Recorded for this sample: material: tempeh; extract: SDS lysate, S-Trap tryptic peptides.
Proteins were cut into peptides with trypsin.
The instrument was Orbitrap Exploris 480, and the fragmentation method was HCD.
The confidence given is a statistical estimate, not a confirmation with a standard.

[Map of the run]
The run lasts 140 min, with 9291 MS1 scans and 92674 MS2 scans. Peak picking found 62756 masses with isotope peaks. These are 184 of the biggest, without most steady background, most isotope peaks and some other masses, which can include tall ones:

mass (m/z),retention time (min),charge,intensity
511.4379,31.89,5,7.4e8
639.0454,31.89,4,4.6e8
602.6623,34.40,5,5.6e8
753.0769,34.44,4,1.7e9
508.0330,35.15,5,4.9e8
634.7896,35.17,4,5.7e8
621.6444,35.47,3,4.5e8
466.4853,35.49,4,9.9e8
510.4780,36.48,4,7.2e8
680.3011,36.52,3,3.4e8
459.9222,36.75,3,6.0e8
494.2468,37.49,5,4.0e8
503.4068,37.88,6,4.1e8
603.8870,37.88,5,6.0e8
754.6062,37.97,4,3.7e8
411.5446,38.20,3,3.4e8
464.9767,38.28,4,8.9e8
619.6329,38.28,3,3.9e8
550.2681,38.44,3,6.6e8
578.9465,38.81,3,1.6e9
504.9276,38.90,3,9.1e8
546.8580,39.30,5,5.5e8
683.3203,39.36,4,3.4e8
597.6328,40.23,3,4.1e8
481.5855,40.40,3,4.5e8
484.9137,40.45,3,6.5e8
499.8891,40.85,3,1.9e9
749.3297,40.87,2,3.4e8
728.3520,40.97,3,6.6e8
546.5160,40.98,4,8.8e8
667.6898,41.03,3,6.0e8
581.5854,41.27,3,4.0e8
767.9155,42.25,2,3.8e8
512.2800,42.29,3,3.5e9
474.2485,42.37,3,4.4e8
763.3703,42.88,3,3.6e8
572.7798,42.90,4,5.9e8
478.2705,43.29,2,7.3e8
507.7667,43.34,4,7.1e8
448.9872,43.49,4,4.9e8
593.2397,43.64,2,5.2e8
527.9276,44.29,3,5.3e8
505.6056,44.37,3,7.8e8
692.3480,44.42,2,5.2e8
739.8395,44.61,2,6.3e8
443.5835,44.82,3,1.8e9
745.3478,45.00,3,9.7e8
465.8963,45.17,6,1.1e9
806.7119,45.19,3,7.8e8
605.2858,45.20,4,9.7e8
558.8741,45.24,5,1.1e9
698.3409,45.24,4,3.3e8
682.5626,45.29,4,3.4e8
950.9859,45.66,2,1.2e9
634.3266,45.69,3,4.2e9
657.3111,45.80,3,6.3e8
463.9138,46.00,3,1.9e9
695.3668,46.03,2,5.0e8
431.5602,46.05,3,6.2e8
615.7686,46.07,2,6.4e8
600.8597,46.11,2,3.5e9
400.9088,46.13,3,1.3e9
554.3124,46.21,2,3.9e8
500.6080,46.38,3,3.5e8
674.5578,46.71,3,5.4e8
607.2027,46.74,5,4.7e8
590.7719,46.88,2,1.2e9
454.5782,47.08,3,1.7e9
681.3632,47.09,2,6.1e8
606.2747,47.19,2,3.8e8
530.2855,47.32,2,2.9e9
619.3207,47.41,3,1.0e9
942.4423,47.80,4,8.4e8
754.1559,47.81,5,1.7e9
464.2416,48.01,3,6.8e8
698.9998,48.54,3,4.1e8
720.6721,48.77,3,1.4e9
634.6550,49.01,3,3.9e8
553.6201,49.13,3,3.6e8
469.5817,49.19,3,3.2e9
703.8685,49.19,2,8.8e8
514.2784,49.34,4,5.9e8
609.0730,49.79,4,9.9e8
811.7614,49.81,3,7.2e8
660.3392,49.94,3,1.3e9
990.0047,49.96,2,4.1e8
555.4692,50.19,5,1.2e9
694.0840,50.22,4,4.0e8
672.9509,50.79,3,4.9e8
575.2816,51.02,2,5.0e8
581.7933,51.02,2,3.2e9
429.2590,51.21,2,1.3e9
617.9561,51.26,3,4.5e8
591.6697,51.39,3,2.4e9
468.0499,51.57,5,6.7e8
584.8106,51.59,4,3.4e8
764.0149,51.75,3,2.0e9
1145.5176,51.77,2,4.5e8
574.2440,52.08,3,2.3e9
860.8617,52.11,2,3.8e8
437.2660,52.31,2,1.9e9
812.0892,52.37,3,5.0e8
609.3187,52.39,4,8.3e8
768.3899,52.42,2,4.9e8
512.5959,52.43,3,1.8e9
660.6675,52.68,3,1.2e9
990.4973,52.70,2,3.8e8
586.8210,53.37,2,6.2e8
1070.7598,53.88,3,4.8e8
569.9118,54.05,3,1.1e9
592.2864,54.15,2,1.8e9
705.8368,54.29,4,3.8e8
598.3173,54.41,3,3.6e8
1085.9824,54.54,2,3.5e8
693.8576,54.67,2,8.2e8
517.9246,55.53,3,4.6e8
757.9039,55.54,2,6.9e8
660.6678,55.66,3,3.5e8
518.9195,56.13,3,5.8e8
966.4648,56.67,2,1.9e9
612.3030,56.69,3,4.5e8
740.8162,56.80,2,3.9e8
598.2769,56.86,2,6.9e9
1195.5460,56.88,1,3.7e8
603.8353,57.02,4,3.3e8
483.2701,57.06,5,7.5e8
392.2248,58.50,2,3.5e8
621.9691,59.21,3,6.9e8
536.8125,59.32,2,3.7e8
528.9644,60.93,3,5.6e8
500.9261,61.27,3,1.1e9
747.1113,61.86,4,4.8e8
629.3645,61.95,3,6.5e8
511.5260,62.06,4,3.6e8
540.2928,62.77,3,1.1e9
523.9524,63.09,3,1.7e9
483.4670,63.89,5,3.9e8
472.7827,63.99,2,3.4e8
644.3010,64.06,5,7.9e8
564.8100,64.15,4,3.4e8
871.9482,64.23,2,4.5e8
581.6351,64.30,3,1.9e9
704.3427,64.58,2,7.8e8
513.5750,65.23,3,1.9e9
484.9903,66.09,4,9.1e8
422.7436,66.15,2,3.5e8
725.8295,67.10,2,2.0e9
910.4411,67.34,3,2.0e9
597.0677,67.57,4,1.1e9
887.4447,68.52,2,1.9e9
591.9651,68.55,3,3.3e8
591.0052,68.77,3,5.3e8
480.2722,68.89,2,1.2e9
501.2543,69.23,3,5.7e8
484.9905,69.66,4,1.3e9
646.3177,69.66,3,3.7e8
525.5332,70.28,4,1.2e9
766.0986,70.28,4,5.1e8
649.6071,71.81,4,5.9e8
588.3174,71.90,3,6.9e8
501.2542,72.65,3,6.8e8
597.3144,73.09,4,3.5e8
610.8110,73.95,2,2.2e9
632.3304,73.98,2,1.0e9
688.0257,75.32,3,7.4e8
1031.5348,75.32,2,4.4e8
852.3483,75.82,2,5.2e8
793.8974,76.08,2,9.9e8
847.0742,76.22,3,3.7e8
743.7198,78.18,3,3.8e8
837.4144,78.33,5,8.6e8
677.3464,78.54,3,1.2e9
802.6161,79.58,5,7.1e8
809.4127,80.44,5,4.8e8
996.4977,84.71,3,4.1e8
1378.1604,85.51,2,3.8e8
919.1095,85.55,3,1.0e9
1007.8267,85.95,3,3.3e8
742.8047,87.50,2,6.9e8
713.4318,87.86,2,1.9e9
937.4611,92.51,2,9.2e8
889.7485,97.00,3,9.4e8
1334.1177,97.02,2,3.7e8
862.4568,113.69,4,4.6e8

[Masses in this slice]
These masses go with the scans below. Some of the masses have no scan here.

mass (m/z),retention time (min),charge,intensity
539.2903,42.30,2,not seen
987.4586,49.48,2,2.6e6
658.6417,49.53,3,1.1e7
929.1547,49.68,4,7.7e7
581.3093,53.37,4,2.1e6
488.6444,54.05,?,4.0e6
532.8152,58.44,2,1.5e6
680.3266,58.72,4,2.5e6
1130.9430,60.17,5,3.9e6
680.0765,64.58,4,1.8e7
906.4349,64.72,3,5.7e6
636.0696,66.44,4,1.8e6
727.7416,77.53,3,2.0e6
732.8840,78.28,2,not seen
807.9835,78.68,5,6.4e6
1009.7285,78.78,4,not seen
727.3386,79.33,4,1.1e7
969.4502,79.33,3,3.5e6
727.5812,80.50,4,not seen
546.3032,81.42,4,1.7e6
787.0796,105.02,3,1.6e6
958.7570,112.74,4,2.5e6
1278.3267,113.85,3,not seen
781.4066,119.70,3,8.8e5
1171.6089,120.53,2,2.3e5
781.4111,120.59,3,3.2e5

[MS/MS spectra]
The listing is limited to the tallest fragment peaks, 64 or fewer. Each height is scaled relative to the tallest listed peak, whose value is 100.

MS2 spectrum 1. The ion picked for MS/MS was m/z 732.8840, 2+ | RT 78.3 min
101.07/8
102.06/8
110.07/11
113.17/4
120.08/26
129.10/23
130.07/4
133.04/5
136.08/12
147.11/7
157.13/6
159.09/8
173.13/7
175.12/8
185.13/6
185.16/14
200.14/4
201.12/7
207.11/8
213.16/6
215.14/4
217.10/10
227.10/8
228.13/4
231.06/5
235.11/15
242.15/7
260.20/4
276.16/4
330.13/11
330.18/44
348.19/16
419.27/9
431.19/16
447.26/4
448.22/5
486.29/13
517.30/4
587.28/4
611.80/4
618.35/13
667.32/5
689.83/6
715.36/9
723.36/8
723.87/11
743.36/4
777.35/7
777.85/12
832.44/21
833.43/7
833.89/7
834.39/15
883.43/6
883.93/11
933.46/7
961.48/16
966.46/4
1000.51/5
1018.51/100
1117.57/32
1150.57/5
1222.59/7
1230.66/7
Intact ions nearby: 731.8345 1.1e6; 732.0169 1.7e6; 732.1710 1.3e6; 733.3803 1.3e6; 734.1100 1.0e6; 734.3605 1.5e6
Candidate: FSLVGEVDTGAIEK
How sure: very high
Labelled peaks: 147.11 = y_1; 276.16 = y_2; 517.30 = y_5; 618.35 = y_6; 832.44 = y_8; 961.48 = y_9; 1018.51 = y_10; 1117.57 = y_11; 1230.66 = y_12; 235.11 = b_2; 348.19 = b_3; 447.26 = b_4; 129.10 = y_1-H2O; 715.36 = y_7-H2O; 1000.51 = y_10-H2O; 217.10 = b_2-H2O; 330.18 = b_3-H2O; 207.11 = a_2; 419.27 = a_4; 723.87 = precursor-H2O^2; 157.13 = int(AI-CO); 173.13 = int(SL-CO); 185.13 = int(AI); 185.16 = int(LV-CO); 201.12 = int(SL); 213.16 = int(LV); 242.15 = int(GAI); 102.06 = immonium E; 120.08 = immonium F

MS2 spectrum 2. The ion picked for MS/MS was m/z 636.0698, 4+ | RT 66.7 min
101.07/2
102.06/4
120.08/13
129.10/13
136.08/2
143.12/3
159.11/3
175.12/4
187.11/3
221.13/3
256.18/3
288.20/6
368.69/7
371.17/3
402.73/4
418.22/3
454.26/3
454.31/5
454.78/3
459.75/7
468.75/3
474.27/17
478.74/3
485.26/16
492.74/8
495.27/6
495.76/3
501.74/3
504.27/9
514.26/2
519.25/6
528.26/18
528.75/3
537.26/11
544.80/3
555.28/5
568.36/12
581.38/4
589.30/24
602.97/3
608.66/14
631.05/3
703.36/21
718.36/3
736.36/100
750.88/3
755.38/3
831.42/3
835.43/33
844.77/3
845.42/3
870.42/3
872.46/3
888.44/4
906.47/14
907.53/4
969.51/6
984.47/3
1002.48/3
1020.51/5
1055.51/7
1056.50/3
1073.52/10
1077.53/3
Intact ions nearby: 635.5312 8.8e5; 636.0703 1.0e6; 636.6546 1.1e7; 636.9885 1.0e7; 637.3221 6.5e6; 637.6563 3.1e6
Candidate: unassigned

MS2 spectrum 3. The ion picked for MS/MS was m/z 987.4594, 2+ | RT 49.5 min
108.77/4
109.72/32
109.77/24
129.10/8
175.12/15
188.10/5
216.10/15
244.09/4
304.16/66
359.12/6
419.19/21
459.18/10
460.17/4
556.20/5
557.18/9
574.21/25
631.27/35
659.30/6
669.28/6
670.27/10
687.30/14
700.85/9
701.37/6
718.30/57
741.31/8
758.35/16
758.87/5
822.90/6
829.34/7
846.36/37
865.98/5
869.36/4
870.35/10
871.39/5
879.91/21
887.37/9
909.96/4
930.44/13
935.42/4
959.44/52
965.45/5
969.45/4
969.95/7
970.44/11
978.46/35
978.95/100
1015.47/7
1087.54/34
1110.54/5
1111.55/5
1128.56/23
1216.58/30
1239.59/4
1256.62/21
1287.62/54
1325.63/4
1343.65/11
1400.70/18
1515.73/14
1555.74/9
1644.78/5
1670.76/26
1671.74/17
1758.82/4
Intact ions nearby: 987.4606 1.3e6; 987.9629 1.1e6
Candidate: NTNEDIAEKLQSPDDER
How sure: very high
Labelled peaks: 175.12 = y_1; 304.16 = y_2; 419.19 = y_3; 631.27 = y_5; 718.30 = y_6; 846.36 = y_7; 959.44 = y_8; 1087.54 = y_9; 1216.58 = y_10; 1287.62 = y_11; 1400.70 = y_12; 700.85 = y_12^2; 1515.73 = y_13; 1644.78 = y_14; 1758.82 = y_15; 879.91 = y_15^2; 930.44 = y_16^2; 216.10 = b_2; 459.18 = b_4; 574.21 = b_5; 687.30 = b_6; 887.37 = b_8; 1015.47 = b_9; 1128.56 = b_10; 1256.62 = b_11; 1343.65 = b_12; 1555.74 = b_14; 1670.76 = b_15; 829.34 = y_7-NH3; 556.20 = b_5-H2O; 557.18 = b_5-NH3; 669.28 = b_6-H2O; 670.27 = b_6-NH3; 741.31 = b_7-NH3; 869.36 = b_8-H2O; 870.35 = b_8-NH3; 1110.54 = b_10-H2O; 1239.59 = b_11-NH3; 1325.63 = b_12-H2O; 188.10 = a_2; 659.30 = a_6; 978.46 = precursor-H2O^2; 978.95 = precursor-NH3^2; 244.09 = int(NE); 359.12 = int(NED); 1111.55 = b_10-H2O iso1

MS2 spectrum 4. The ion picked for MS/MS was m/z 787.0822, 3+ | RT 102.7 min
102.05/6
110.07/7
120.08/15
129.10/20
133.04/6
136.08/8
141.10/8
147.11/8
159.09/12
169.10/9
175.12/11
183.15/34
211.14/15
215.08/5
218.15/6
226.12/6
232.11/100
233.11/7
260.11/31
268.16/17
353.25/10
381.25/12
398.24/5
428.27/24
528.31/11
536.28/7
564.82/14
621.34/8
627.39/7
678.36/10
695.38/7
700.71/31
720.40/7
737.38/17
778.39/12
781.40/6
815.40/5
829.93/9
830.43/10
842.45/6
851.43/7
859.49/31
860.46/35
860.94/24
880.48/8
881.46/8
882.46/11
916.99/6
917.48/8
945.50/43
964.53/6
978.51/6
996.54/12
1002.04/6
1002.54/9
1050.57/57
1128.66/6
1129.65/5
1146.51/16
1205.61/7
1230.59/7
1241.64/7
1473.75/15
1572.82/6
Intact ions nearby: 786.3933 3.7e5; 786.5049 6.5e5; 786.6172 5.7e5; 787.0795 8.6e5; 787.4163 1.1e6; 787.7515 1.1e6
Candidate: C(+57.02)VPIGLFVGFC(+57.02)IHPTGLSSVAK
How sure: very high
Labelled peaks: 147.11 = y_1; 218.15 = y_2; 859.49 = y_9; 996.54 = y_10; 1473.75 = y_14; 737.38 = y_14^2; 1572.82 = y_15; 860.46 = y_16^2; 916.99 = y_17^2; 945.50 = y_18^2; 1002.04 = y_19^2; 1050.57 = y_20^2; 700.71 = y_20^3; 260.11 = b_2; 978.51 = b_18^2; 129.10 = y_1-H2O; 842.45 = y_9-NH3; 851.43 = y_16-H2O^2; 133.04 = a_1; 232.11 = a_2; 781.40 = precursor-NH3^3; 183.15 = int(PI-CO); 211.14 = int(PI); 268.16 = int(PIG); 381.25 = int(PIGL); 528.31 = int(PIGLF); 627.39 = int(PIGLFV); 110.07 = immonium H; 120.08 = immonium F; 917.48 = y_17^2 iso1; 1002.54 = y_19^2 iso1

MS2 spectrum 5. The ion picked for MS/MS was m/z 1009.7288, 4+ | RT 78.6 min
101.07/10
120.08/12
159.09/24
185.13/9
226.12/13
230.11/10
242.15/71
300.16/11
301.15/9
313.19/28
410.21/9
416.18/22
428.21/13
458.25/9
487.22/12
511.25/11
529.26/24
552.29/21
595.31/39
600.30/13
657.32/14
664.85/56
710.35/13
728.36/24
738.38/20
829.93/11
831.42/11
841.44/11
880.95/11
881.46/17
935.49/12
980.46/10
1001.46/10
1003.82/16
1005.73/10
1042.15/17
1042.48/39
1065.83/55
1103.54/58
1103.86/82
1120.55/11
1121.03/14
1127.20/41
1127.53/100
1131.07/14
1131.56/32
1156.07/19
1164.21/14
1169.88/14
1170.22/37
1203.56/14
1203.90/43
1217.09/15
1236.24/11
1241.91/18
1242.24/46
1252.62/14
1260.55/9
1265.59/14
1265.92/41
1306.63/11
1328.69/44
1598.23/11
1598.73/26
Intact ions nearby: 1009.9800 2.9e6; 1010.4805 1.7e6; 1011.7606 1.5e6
Candidate: GAIADTQAIADAC(+57.02)SSGHVAGYSGDVWFPQPAPKDHPWR
How sure: very high
Labelled peaks: 458.25 = y_3; 595.31 = y_4; 935.49 = y_7; 552.29 = y_9^2; 1328.69 = y_11; 664.85 = y_11^2; 738.38 = y_12^2; 831.42 = y_13^2; 880.95 = y_14^2; 1120.55 = y_19^2; 1156.07 = y_20^2; 1042.15 = y_28^3; 1598.23 = y_29^2; 1065.83 = y_29^3; 1127.20 = y_31^3; 1169.88 = y_32^3; 1203.56 = y_33^3; 1241.91 = y_34^3; 1265.59 = y_35^3; 242.15 = b_3; 313.19 = b_4; 428.21 = b_5; 529.26 = b_6; 657.32 = b_7; 728.36 = b_8; 841.44 = b_9; 410.21 = b_5-H2O; 511.25 = b_6-H2O; 101.07 = a_2; 185.13 = int(AI); 226.12 = int(PQ); 230.11 = int(TQ); 300.16 = int(IAD); 301.15 = int(TQA); 416.18 = int(ADTQ); 120.08 = immonium F; 159.09 = immonium W; 881.46 = y_14^2 iso1; 1042.48 = y_28^3 iso1; 1127.53 = y_31^3 iso1; 1170.22 = y_32^3 iso1; 1203.90 = y_33^3 iso1; 1242.24 = y_34^3 iso1; 1265.92 = y_35^3 iso1; 1598.73 = y_29^2 iso1

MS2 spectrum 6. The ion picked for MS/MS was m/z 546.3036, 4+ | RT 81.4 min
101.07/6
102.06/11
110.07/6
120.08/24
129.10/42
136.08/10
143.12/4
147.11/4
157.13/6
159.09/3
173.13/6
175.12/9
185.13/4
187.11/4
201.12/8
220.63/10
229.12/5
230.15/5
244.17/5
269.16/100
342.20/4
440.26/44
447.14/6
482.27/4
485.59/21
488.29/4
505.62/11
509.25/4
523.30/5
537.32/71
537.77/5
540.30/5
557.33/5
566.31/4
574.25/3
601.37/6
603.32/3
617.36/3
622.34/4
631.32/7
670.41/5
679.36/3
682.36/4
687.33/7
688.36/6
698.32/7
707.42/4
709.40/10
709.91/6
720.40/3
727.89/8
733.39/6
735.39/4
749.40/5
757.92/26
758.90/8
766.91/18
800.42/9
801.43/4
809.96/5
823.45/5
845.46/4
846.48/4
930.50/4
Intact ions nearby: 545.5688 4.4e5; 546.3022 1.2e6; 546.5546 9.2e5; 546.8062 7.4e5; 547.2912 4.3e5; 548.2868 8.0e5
Candidate: TKDNN(+0.98)LLGKFELTGIPPAPR
How sure: low
Not ruled out: TKDN(+0.98)NLLGKFELTGIPPAPR (low)
Labelled peaks for the leading candidate: 175.12 = y_1; 440.26 = y_4; 220.63 = y_4^2; 537.32 = y_5; 269.16 = y_5^2; 707.42 = y_7; 230.15 = b_2; 574.25 = b_5; 687.33 = b_6; 800.42 = b_7; 631.32 = b_11^2; 766.91 = b_14^2; 823.45 = b_15^2; 679.36 = b_12-NH3^2; 201.12 = int(N(+0.98)L-CO); 229.12 = int(N(+0.98)L); 342.20 = int(N(+0.98)LL); 102.06 = immonium E; 120.08 = immonium F

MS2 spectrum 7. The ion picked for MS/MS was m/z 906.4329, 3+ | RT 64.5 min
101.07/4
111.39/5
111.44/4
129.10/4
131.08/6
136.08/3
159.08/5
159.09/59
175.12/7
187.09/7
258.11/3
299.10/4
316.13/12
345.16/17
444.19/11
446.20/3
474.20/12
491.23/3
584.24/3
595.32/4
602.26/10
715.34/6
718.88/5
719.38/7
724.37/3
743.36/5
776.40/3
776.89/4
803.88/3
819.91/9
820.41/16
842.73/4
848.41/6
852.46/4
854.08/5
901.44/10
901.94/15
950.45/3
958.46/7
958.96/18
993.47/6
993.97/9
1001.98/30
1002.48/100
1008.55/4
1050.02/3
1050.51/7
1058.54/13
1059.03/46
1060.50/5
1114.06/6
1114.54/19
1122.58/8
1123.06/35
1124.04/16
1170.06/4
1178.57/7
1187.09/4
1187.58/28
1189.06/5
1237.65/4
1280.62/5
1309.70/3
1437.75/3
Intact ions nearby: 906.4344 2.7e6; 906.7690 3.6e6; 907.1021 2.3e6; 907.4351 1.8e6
Candidate: SAWEQISNYSDQATQGVKEKYER
How sure: very high
Labelled peaks: 175.12 = y_1; 595.32 = y_4; 724.37 = y_5; 852.46 = y_6; 1008.55 = y_8; 1237.65 = y_10; 718.88 = y_12^2; 776.40 = y_13^2; 819.91 = y_14^2; 901.44 = y_15^2; 958.46 = y_16^2; 1001.98 = y_17^2; 159.08 = b_2; 345.16 = b_3; 474.20 = b_4; 602.26 = b_5; 715.34 = b_6; 993.47 = y_17-NH3^2; 1050.02 = y_18-NH3^2; 1178.57 = y_20-NH3^2; 584.24 = b_5-H2O; 131.08 = a_2; 446.20 = a_4; 444.19 = int(WEQ); 101.07 = immonium Q; 136.08 = immonium Y; 159.09 = immonium W; 719.38 = y_12^2 iso1; 776.89 = y_13^2 iso1; 820.41 = y_14^2 iso1; 901.94 = y_15^2 iso1; 993.97 = y_17-NH3^2 iso1; 1050.51 = y_18-NH3^2 iso1

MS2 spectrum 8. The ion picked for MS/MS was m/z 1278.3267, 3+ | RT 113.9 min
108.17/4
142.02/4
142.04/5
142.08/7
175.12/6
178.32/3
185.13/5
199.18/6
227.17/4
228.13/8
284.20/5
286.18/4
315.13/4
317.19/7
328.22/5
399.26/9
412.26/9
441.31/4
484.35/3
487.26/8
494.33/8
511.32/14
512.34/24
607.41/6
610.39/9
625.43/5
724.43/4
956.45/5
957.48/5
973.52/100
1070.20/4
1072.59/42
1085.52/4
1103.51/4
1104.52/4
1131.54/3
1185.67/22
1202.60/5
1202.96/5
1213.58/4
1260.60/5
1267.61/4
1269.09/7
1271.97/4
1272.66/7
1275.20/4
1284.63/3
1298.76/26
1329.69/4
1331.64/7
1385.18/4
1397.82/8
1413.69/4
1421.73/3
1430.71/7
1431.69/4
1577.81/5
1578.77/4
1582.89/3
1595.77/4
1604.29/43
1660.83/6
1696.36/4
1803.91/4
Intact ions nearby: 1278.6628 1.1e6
Candidate: LITLAIPVNKPGRFESFFLSSTEAQQSYLQGFSR picked at isotope +1
How sure: high
Labelled peaks: 175.12 = y_1; 957.48 = y_8; 1085.52 = y_9; 1213.58 = y_10; 1284.63 = y_11; 1413.69 = y_12; 1385.18 = y_24^2; 1604.29 = y_28^2; 1660.83 = y_29^2; 1696.36 = y_30^2; 227.17 = b_2; 328.22 = b_3; 441.31 = b_4; 512.34 = b_5; 625.43 = b_6; 1267.61 = y_11-NH3; 1595.77 = y_28-NH3^2; 494.33 = b_5-H2O; 607.41 = b_6-H2O; 199.18 = a_2; 484.35 = a_5; 286.18 = int(TLA); 399.26 = int(ITLA)

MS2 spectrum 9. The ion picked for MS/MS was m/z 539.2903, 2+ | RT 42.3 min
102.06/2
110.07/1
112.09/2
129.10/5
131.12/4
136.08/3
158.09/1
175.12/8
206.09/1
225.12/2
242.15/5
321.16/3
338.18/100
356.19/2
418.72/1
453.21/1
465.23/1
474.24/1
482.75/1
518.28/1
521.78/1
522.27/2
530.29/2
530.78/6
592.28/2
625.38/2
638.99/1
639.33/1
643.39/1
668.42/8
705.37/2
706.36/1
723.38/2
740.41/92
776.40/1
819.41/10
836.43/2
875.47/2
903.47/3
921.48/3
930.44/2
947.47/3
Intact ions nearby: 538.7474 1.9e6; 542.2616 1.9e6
Candidate: LQNLRDYR
How sure: very high
Labelled peaks: 175.12 = y_1; 338.18 = y_2; 453.21 = y_3; 418.72 = y_6^2; 482.75 = y_7^2; 242.15 = b_2; 356.19 = b_3; 625.38 = b_5; 740.41 = b_6; 903.47 = b_7; 158.09 = y_1-NH3; 321.16 = y_2-NH3; 592.28 = y_4-NH3; 705.37 = y_5-NH3; 819.41 = y_6-NH3; 947.47 = y_7-NH3; 474.24 = y_7-NH3^2; 225.12 = b_2-NH3; 723.38 = b_6-NH3; 875.47 = a_7; 530.29 = precursor-H2O^2; 530.78 = precursor-NH3^2; 112.09 = immonium R-NH3; 136.08 = immonium Y

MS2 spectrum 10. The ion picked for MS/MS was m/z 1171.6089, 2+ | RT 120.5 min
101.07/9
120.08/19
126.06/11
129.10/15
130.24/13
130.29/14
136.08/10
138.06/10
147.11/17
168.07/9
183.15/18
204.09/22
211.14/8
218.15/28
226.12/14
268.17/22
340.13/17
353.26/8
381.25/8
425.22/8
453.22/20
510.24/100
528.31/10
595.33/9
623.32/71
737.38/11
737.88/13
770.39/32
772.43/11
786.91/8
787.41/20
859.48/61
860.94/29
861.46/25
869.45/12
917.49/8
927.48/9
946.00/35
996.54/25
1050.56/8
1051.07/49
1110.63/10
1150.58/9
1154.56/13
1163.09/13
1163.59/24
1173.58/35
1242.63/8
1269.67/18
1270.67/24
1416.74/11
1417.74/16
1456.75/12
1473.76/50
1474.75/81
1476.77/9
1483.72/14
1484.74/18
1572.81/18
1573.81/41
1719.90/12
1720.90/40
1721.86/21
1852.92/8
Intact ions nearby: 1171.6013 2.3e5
Relative to scan 4, the neutral mass is about 17.02 Da lighter. Recurring here: that scan's y_1, y_2, y_9, y_10, y_14, y_14^2, y_15 and y_20^2.
Candidate: C(+39.99)VPIGLFVGFC(+57.02)IHPTGLSSVAK
How sure: moderate
Labelled peaks: 147.11 = y_1; 218.15 = y_2; 859.48 = y_9; 996.54 = y_10; 1269.67 = y_12; 1416.74 = y_13; 1473.76 = y_14; 737.38 = y_14^2; 1572.81 = y_15; 786.91 = y_15^2; 1719.90 = y_16; 1050.56 = y_20^2; 340.13 = b_3; 453.22 = b_4; 510.24 = b_5; 623.32 = b_6; 770.39 = b_7; 869.45 = b_8; 1483.72 = b_13; 129.10 = y_1-H2O; 1456.75 = y_14-NH3; 425.22 = a_4; 595.33 = a_6; 1163.09 = precursor-NH3^2; 183.15 = int(PI-CO); 211.14 = int(PI); 268.17 = int(PIG); 381.25 = int(PIGL); 528.31 = int(PIGLF); 120.08 = immonium F; 1163.59 = precursor-NH3^2 iso1; 1270.67 = y_12 iso1; 1417.74 = y_13 iso1; 1474.75 = y_14 iso1

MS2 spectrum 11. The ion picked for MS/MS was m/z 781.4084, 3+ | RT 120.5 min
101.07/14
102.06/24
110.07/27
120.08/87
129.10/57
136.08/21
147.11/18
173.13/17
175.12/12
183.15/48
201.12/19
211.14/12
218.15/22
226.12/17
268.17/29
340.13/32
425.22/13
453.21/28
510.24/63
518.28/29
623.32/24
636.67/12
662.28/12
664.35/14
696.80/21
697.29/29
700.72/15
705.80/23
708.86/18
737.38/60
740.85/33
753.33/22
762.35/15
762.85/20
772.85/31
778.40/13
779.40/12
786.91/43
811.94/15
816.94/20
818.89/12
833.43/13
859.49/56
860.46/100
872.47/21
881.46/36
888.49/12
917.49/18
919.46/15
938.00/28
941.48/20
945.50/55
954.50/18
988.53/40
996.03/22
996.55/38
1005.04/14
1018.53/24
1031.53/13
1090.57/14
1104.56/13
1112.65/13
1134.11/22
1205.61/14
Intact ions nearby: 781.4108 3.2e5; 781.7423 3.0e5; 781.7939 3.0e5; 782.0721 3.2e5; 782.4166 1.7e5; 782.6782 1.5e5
Against scan 4, this peptide measures about 17.02 Da lighter. Recurring here: that scan's y_1, y_2, y_9, y_10, y_14^2, y_16^2, y_18^2 and y_20^3.
Candidate: C(+39.99)VPIGLFVGFC(+57.02)IHPTGLSSVAK
How sure: moderate
Labelled peaks: 147.11 = y_1; 218.15 = y_2; 859.49 = y_9; 996.55 = y_10; 708.86 = y_13^2; 737.38 = y_14^2; 786.91 = y_15^2; 860.46 = y_16^2; 945.50 = y_18^2; 700.72 = y_20^3; 340.13 = b_3; 453.21 = b_4; 510.24 = b_5; 623.32 = b_6; 129.10 = y_1-H2O; 201.12 = y_2-NH3; 778.40 = y_15-NH3^2; 425.22 = a_4; 183.15 = int(PI-CO); 211.14 = int(PI); 268.17 = int(PIG); 110.07 = immonium H; 120.08 = immonium F

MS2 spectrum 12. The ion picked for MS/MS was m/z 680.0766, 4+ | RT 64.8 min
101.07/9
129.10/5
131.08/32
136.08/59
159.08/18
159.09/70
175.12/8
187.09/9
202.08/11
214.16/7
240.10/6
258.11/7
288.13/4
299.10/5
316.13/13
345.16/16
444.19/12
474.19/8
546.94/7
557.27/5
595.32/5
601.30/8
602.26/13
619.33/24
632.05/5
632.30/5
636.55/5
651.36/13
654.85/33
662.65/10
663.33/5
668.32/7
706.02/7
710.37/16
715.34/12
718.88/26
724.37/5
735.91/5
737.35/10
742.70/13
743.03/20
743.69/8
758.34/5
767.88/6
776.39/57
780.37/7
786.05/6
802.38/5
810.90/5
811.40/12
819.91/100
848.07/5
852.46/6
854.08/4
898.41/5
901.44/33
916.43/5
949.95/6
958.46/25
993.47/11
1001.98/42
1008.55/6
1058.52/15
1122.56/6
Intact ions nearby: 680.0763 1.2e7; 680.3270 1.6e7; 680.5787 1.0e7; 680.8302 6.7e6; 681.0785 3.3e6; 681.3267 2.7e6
Same neutral mass as scan 7, at another charge and at about the same time. Shared peaks include that scan's y_6, y_8, y_12^2, y_13^2, y_14^2, y_15^2, y_16^2 and y_17^2.
Candidate: SAWEQISNYSDQATQGVKEKYER
How sure: very high
Labelled peaks: 175.12 = y_1; 595.32 = y_4; 724.37 = y_5; 852.46 = y_6; 1008.55 = y_8; 619.33 = y_10^2; 654.85 = y_11^2; 718.88 = y_12^2; 776.39 = y_13^2; 819.91 = y_14^2; 546.94 = y_14^3; 901.44 = y_15^2; 601.30 = y_15^3; 958.46 = y_16^2; 1001.98 = y_17^2; 668.32 = y_17^3; 1058.52 = y_18^2; 706.02 = y_18^3; 1122.56 = y_19^2; 159.08 = b_2; 345.16 = b_3; 602.26 = b_5; 715.34 = b_6; 802.38 = b_7; 916.43 = b_8; 710.37 = y_12-NH3^2; 767.88 = y_13-NH3^2; 810.90 = y_14-H2O^2; 811.40 = y_14-NH3^2; 949.95 = y_16-NH3^2; 993.47 = y_17-NH3^2; 898.41 = b_8-H2O; 131.08 = a_2; 202.08 = int(SN); 240.10 = int(EQ-H2O); 258.11 = int(EQ); 288.13 = int(WE-CO); 316.13 = int(WE); 444.19 = int(WEQ); 101.07 = immonium Q; 136.08 = immonium Y; 159.09 = immonium W

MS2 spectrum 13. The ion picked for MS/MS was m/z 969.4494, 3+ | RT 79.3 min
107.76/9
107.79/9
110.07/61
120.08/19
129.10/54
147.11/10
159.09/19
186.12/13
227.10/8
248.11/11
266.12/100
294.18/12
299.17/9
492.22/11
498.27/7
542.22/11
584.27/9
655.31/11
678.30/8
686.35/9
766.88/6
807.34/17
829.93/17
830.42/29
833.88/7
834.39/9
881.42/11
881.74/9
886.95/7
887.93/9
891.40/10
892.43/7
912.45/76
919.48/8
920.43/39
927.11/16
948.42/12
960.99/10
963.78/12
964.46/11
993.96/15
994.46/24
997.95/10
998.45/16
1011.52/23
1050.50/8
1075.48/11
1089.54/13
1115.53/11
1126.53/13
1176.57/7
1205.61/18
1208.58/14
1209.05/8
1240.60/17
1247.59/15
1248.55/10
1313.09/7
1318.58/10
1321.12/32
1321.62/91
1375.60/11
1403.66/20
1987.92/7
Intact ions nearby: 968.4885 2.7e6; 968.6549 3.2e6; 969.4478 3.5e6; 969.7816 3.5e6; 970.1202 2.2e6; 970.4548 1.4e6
Candidate: AGHPEWELPDDAGKYNDVPESTGFFK
How sure: very high
Labelled peaks: 147.11 = y_1; 294.18 = y_2; 498.27 = y_4; 686.35 = y_6; 912.45 = y_8; 1011.52 = y_9; 1240.60 = y_11; 1403.66 = y_12; 830.42 = y_15^2; 887.93 = y_16^2; 993.96 = y_18^2; 1050.50 = y_19^2; 1321.12 = y_23^2; 266.12 = b_3; 492.22 = b_5; 678.30 = b_6; 807.34 = b_7; 920.43 = b_8; 1318.58 = b_12; 1375.60 = b_13; 833.88 = b_15^2; 948.42 = b_17^2; 997.95 = b_18^2; 129.10 = y_1-H2O; 248.11 = b_3-H2O; 892.43 = a_8; 963.78 = precursor-NH3^3; 186.12 = int(GK); 227.10 = int(PE); 542.22 = int(PEWE); 584.27 = int(PDDAGK); 655.31 = int(PEWEL); 110.07 = immonium H; 120.08 = immonium F; 159.09 = immonium W; 834.39 = b_15^2 iso1; 994.46 = y_18^2 iso1; 998.45 = b_18^2 iso1; 1321.62 = y_23^2 iso1

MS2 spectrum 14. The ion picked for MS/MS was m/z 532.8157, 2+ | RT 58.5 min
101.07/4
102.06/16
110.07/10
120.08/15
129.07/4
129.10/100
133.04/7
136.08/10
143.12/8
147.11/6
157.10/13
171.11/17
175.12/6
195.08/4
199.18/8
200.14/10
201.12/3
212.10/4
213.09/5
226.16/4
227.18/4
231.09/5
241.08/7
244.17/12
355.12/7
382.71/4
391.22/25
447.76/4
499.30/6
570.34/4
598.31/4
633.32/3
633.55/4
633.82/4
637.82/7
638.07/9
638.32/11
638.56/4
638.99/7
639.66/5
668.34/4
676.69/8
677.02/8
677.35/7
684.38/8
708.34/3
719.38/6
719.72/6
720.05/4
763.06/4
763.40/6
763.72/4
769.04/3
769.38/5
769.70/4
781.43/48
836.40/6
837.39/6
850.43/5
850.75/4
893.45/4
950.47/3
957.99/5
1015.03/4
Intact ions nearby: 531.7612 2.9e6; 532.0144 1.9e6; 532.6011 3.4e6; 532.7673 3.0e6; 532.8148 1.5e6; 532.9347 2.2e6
Candidate: AVIPNAPNLR
How sure: high
Labelled peaks: 175.12 = y_1; 499.30 = y_4; 570.34 = y_5; 684.38 = y_6; 781.43 = y_7; 391.22 = y_7^2; 447.76 = y_8^2; 171.11 = b_2; 382.71 = y_7-NH3^2; 143.12 = a_2

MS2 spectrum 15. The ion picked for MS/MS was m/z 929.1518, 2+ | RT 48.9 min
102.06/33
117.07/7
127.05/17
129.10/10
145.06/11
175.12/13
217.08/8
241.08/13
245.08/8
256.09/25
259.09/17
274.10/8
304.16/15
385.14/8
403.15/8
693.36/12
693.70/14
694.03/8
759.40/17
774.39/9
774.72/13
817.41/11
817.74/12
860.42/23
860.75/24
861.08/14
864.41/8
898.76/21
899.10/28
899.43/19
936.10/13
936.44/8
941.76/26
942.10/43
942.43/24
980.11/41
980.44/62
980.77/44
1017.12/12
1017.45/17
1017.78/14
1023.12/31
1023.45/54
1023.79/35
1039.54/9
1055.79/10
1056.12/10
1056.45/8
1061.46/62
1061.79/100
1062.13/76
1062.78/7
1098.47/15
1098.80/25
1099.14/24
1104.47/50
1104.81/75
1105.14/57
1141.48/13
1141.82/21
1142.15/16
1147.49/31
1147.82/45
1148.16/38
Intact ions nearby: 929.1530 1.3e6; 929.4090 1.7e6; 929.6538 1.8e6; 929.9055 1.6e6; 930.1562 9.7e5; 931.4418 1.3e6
Candidate: no confident match

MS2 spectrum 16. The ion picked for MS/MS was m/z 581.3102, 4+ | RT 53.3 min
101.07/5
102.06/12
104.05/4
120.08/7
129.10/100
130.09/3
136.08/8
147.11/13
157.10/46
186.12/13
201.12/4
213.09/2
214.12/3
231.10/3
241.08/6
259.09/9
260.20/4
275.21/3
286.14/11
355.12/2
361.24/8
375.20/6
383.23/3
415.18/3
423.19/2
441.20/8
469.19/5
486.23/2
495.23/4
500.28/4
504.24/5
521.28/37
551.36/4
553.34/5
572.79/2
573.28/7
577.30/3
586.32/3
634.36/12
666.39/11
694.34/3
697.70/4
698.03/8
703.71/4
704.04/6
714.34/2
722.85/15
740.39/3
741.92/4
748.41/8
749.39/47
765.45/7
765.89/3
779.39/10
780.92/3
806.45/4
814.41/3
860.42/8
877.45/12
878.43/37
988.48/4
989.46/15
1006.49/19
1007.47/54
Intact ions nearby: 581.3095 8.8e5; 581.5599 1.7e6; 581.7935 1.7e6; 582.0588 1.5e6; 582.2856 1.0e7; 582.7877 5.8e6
Candidate: NVQEYKGPREADGIVDYLKK
How sure: high
Labelled peaks: 147.11 = y_1; 275.21 = y_2; 551.36 = y_4; 666.39 = y_5; 765.45 = y_6; 383.23 = y_6^2; 780.92 = y_14^2; 703.71 = y_18^3; 214.12 = b_2; 694.34 = b_12^2; 722.85 = b_13^2; 779.39 = b_14^2; 129.10 = y_1-H2O; 130.09 = y_1-NH3; 714.34 = b_13-NH3^2; 877.45 = b_16-H2O^2; 186.12 = a_2; 101.07 = immonium Q; 102.06 = immonium E; 136.08 = immonium Y; 704.04 = y_18^3 iso1

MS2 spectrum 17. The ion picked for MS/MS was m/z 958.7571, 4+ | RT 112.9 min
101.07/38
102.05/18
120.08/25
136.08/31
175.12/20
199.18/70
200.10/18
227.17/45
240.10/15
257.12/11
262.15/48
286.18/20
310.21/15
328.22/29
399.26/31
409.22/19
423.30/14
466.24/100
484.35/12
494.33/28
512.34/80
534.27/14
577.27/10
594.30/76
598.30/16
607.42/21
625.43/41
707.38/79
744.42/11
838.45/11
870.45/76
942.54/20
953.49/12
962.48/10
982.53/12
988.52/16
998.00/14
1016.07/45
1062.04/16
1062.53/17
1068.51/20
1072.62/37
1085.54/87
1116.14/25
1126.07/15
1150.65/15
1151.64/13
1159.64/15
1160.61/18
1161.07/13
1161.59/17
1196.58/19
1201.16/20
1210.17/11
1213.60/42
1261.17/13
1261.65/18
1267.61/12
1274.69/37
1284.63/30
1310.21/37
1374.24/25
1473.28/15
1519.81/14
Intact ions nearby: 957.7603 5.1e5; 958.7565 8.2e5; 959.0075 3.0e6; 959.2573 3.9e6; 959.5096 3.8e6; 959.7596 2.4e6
Candidate: LITLAIPVNKPGRFESFFLSSTEAQQSYLQGFSR
How sure: very high
Labelled peaks: 175.12 = y_1; 262.15 = y_2; 409.22 = y_3; 466.24 = y_4; 594.30 = y_5; 707.38 = y_6; 870.45 = y_7; 1085.54 = y_9; 1213.60 = y_10; 1284.63 = y_11; 227.17 = b_2; 328.22 = b_3; 512.34 = b_5; 625.43 = b_6; 942.54 = b_17^2; 1016.07 = b_18^2; 1072.62 = b_19^2; 1116.14 = b_20^2; 744.42 = b_20^3; 1159.64 = b_21^2; 1210.17 = b_22^2; 1274.69 = b_23^2; 1310.21 = b_24^2; 1374.24 = b_25^2; 577.27 = y_5-NH3; 1068.51 = y_9-NH3; 534.27 = y_9-H2O^2; 598.30 = y_10-H2O^2; 1267.61 = y_11-NH3; 310.21 = b_3-H2O; 423.30 = b_4-H2O; 494.33 = b_5-H2O; 607.42 = b_6-H2O; 1150.65 = b_21-H2O^2; 1201.16 = b_22-H2O^2; 1473.28 = b_27-NH3^2; 199.18 = a_2; 484.35 = a_5; 200.10 = int(AQ); 257.12 = int(QQ); 286.18 = int(TLA); 399.26 = int(ITLA); 101.07 = immonium Q; 102.05 = immonium E; 120.08 = immonium F; 136.08 = immonium Y

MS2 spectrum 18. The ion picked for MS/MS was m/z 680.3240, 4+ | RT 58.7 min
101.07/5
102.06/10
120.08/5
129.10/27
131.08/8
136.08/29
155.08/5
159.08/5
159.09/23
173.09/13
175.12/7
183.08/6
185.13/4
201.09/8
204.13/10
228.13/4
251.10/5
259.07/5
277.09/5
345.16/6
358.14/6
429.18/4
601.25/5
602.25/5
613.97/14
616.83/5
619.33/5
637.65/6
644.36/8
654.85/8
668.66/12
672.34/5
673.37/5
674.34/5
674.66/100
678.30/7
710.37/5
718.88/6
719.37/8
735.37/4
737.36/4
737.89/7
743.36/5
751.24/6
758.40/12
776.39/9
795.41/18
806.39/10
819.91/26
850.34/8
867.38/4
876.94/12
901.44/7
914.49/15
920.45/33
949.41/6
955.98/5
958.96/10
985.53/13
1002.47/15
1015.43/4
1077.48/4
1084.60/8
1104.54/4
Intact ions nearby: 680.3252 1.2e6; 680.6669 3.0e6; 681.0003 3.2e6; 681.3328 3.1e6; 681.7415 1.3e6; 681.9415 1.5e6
Against scan 12, this peptide measures about 0.99 Da heavier. The peaks in common include scan 12's b_5, y_1, y_10^2, y_11^2, y_12^2, y_13^2, y_14^2 and y_15^2. Shifted by that mass, divided by the ion's charge: that scan's y_16^2 to 958.96, y_17^2 to 1002.47, y_17^3 to 668.66.
Candidate: SAWEQISN(+0.98)YSDQATQGVKEKYER
How sure: very high
Labelled peaks: 175.12 = y_1; 619.33 = y_10^2; 654.85 = y_11^2; 718.88 = y_12^2; 776.39 = y_13^2; 819.91 = y_14^2; 901.44 = y_15^2; 958.96 = y_16^2; 1002.47 = y_17^2; 668.66 = y_17^3; 159.08 = b_2; 345.16 = b_3; 602.25 = b_5; 710.37 = y_12-NH3^2; 131.08 = a_2; 101.07 = immonium Q; 102.06 = immonium E; 136.08 = immonium Y; 159.09 = immonium W; 719.37 = y_12^2 iso1

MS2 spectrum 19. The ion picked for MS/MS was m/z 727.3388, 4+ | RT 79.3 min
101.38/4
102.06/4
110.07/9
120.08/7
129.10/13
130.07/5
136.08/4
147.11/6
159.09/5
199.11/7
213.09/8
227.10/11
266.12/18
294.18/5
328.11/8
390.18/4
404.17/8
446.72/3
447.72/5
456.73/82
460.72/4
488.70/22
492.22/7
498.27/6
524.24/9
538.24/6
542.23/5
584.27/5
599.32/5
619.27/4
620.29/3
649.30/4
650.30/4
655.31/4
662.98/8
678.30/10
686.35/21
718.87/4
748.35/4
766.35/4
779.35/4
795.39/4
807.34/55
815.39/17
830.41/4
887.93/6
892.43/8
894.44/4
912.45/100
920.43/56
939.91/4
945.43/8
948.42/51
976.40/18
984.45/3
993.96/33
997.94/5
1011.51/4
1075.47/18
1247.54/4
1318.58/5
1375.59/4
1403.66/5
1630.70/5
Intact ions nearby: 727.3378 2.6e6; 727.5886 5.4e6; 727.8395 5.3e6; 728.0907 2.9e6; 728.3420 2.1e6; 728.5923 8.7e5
The same neutral mass as scan 13, in a different charge state and at about the same time. Recurring here: that scan's y_4, y_6, y_8, y_9, y_12, y_15^2, y_16^2 and y_18^2.
Candidate: AGHPEWELPDDAGKYNDVPESTGFFK
How sure: very high
Labelled peaks: 147.11 = y_1; 294.18 = y_2; 498.27 = y_4; 599.32 = y_5; 686.35 = y_6; 815.39 = y_7; 912.45 = y_8; 456.73 = y_8^2; 1011.51 = y_9; 1403.66 = y_12; 830.41 = y_15^2; 887.93 = y_16^2; 945.43 = y_17^2; 993.96 = y_18^2; 662.98 = y_18^3; 266.12 = b_3; 492.22 = b_5; 678.30 = b_6; 807.34 = b_7; 404.17 = b_7^2; 920.43 = b_8; 460.72 = b_8^2; 1247.54 = b_11; 1318.58 = b_12; 1375.59 = b_13; 948.42 = b_17^2; 997.94 = b_18^2; 129.10 = y_1-H2O; 894.44 = y_8-H2O; 447.72 = y_8-H2O^2; 939.91 = b_17-NH3^2; 650.30 = a_6; 199.11 = int(PE-CO); 213.09 = int(PD); 227.10 = int(PE); 328.11 = int(PDD); 542.23 = int(PEWE); 584.27 = int(PDDAGK); 619.27 = int(PESTGF); 655.31 = int(PEWEL); 102.06 = immonium E; 110.07 = immonium H; 120.08 = immonium F; 136.08 = immonium Y; 159.09 = immonium W

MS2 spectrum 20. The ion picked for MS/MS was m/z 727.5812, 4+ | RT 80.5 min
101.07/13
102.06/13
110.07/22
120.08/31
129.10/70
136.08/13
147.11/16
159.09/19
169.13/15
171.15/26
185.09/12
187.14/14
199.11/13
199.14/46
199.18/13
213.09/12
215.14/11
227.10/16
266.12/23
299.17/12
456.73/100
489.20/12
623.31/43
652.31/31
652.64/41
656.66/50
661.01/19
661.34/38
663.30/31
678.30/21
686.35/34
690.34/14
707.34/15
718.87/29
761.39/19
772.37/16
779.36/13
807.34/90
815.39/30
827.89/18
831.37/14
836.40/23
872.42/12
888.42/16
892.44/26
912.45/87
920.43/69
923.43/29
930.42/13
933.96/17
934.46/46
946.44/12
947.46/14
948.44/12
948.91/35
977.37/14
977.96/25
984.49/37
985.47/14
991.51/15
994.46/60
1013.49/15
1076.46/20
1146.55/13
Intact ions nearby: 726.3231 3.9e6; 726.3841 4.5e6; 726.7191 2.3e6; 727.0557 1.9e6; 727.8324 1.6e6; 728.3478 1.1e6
Against scan 13, this peptide measures about 0.97 Da heavier. The peaks in common include scan 13's b_3, b_6, b_7, b_8, y_1, y_6 and y_8. Shifted by that mass, divided by the ion's charge: that scan's b_17^2 to 948.91, y_18^2 to 994.46.
Candidate: AGHPEWELPDDAGKYN(+0.98)DVPESTGFFK
How sure: moderate
Labelled peaks: 147.11 = y_1; 686.35 = y_6; 815.39 = y_7; 912.45 = y_8; 456.73 = y_8^2; 994.46 = y_18^2; 663.30 = y_18^3; 266.12 = b_3; 678.30 = b_6; 807.34 = b_7; 920.43 = b_8; 948.91 = b_17^2; 129.10 = y_1-H2O; 101.07 = a_2; 185.09 = int(PD-CO); 199.11 = int(PE-CO); 213.09 = int(PD); 227.10 = int(PE); 102.06 = immonium E; 110.07 = immonium H; 120.08 = immonium F; 136.08 = immonium Y; 159.09 = immonium W

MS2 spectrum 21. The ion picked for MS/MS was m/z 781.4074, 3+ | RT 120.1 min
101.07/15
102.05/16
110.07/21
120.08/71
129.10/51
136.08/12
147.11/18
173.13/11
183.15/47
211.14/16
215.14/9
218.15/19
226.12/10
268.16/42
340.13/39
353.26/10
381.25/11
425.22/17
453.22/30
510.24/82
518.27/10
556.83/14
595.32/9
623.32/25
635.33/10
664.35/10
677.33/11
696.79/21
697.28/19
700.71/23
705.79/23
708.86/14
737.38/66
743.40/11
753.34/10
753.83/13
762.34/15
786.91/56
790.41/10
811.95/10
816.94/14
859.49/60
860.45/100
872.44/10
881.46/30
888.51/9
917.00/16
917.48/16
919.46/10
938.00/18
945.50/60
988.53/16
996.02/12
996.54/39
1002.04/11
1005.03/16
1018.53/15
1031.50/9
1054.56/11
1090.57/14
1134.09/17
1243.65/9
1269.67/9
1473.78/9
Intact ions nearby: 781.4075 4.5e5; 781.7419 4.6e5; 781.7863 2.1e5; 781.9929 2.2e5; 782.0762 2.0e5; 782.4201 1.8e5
Against scan 4, this peptide measures about 17.02 Da lighter. Recurring here: scan 4's y_9, y_10, y_14^2, y_16^2, y_17^2, y_18^2, y_19^2 and y_20^3.
Candidate: C(+39.99)VPIGLFVGFC(+57.02)IHPTGLSSVAK
How sure: moderate
Labelled peaks: 147.11 = y_1; 218.15 = y_2; 859.49 = y_9; 996.54 = y_10; 1269.67 = y_12; 635.33 = y_12^2; 708.86 = y_13^2; 737.38 = y_14^2; 786.91 = y_15^2; 860.45 = y_16^2; 917.00 = y_17^2; 945.50 = y_18^2; 1002.04 = y_19^2; 700.71 = y_20^3; 340.13 = b_3; 453.22 = b_4; 510.24 = b_5; 623.32 = b_6; 129.10 = y_1-H2O; 425.22 = a_4; 183.15 = int(PI-CO); 211.14 = int(PI); 268.16 = int(PIG); 381.25 = int(PIGL); 110.07 = immonium H; 120.08 = immonium F

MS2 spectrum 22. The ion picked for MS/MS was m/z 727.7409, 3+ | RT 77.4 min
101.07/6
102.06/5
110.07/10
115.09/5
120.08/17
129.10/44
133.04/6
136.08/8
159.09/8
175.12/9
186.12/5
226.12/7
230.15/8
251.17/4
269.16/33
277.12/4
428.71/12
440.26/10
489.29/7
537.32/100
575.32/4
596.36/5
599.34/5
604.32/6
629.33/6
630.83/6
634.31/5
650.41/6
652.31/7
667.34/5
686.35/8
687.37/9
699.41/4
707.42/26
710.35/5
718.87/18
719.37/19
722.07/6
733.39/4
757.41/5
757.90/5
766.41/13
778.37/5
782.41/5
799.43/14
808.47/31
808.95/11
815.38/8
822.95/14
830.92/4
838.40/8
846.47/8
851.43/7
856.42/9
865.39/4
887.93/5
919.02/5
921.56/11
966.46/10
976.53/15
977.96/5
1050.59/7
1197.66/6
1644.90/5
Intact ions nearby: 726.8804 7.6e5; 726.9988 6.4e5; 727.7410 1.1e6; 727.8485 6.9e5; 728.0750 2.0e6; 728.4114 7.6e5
Candidate: TKDNNLLGKFELTGIPPAPR
How sure: very high
Labelled peaks: 175.12 = y_1; 440.26 = y_4; 537.32 = y_5; 269.16 = y_5^2; 650.41 = y_6; 707.42 = y_7; 808.47 = y_8; 921.56 = y_9; 1050.59 = y_10; 1197.66 = y_11; 599.34 = y_11^2; 919.02 = y_17^2; 976.53 = y_18^2; 230.15 = b_2; 686.35 = b_6; 799.43 = b_7; 630.83 = b_11^2; 687.37 = b_12^2; 766.41 = b_14^2; 1644.90 = b_15; 822.95 = b_15^2; 782.41 = b_7-NH3; 757.41 = b_14-H2O^2; 757.90 = b_14-NH3^2; 722.07 = precursor-NH3^3; 186.12 = int(GK); 277.12 = int(FE); 102.06 = immonium E; 120.08 = immonium F

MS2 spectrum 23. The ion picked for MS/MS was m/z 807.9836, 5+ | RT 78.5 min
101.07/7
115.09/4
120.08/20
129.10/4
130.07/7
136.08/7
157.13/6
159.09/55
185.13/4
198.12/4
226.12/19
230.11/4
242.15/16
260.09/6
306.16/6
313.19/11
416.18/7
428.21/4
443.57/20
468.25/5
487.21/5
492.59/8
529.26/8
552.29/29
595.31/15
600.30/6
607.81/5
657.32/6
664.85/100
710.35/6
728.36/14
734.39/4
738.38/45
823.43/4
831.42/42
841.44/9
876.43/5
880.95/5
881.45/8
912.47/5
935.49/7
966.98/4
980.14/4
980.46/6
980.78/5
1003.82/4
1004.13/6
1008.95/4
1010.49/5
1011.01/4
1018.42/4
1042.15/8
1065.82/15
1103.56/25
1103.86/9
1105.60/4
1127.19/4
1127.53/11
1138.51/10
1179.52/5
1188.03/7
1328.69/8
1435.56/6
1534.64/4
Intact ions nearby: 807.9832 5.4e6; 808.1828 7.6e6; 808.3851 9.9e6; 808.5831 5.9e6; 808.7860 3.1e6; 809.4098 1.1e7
The same neutral mass as scan 5, in a different charge state and at about the same time. Shared peaks include scan 5's y_11, y_11^2, y_12^2, y_13^2, y_14^2, y_28^3, y_29^3 and y_31^3.
Candidate: GAIADTQAIADAC(+57.02)SSGHVAGYSGDVWFPQPAPKDHPWR
How sure: very high
Labelled peaks: 595.31 = y_4; 935.49 = y_7; 468.25 = y_7^2; 552.29 = y_9^2; 1328.69 = y_11; 664.85 = y_11^2; 443.57 = y_11^3; 738.38 = y_12^2; 492.59 = y_12^3; 831.42 = y_13^2; 880.95 = y_14^2; 966.98 = y_16^2; 1010.49 = y_17^2; 1042.15 = y_28^3; 1065.82 = y_29^3; 1127.19 = y_31^3; 242.15 = b_3; 313.19 = b_4; 428.21 = b_5; 529.26 = b_6; 657.32 = b_7; 728.36 = b_8; 841.44 = b_9; 912.47 = b_10; 1008.95 = b_21^2; 1138.51 = b_24^2; 1188.03 = b_25^2; 607.81 = y_10-NH3^2; 823.43 = b_9-H2O; 1179.52 = b_25-NH3^2; 101.07 = a_2; 157.13 = int(AI-CO); 185.13 = int(AI); 198.12 = int(PQ-CO); 226.12 = int(PQ); 230.11 = int(TQ); 260.09 = int(SGD); 416.18 = int(ADTQ); 120.08 = immonium F; 136.08 = immonium Y; 159.09 = immonium W; 881.45 = y_14^2 iso1; 1127.53 = y_31^3 iso1

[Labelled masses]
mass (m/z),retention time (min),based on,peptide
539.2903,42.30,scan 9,LQNLRDYR
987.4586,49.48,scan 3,NTNEDIAEKLQSPDDER
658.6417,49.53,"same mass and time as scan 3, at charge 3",NTNEDIAEKLQSPDDER
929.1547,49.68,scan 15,no label
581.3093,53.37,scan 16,NVQEYKGPREADGIVDYLKK
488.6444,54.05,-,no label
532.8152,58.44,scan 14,AVIPNAPNLR
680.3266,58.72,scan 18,SAWEQISN(+0.98)YSDQATQGVKEKYER
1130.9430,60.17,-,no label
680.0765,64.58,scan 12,SAWEQISNYSDQATQGVKEKYER
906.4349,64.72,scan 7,SAWEQISNYSDQATQGVKEKYER
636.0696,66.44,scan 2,no label
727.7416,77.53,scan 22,TKDNNLLGKFELTGIPPAPR
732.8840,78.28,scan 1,FSLVGEVDTGAIEK
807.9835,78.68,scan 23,GAIADTQAIADAC(+57.02)SSGHVAGYSGDVWFPQPAPKDHPWR
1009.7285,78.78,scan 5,GAIADTQAIADAC(+57.02)SSGHVAGYSGDVWFPQPAPKDHPWR
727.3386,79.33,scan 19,AGHPEWELPDDAGKYNDVPESTGFFK
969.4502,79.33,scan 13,AGHPEWELPDDAGKYNDVPESTGFFK
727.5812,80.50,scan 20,AGHPEWELPDDAGKYN(+0.98)DVPESTGFFK (uncertain)
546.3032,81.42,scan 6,TKDNN(+0.98)LLGKFELTGIPPAPR (site uncertain)
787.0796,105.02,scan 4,C(+57.02)VPIGLFVGFC(+57.02)IHPTGLSSVAK
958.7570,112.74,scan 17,LITLAIPVNKPGRFESFFLSSTEAQQSYLQGFSR
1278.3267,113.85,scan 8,LITLAIPVNKPGRFESFFLSSTEAQQSYLQGFSR picked at isotope +1
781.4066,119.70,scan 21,C(+39.99)VPIGLFVGFC(+57.02)IHPTGLSSVAK (uncertain)
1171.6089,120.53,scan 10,C(+39.99)VPIGLFVGFC(+57.02)IHPTGLSSVAK (uncertain)
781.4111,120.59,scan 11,C(+39.99)VPIGLFVGFC(+57.02)IHPTGLSSVAK (uncertain)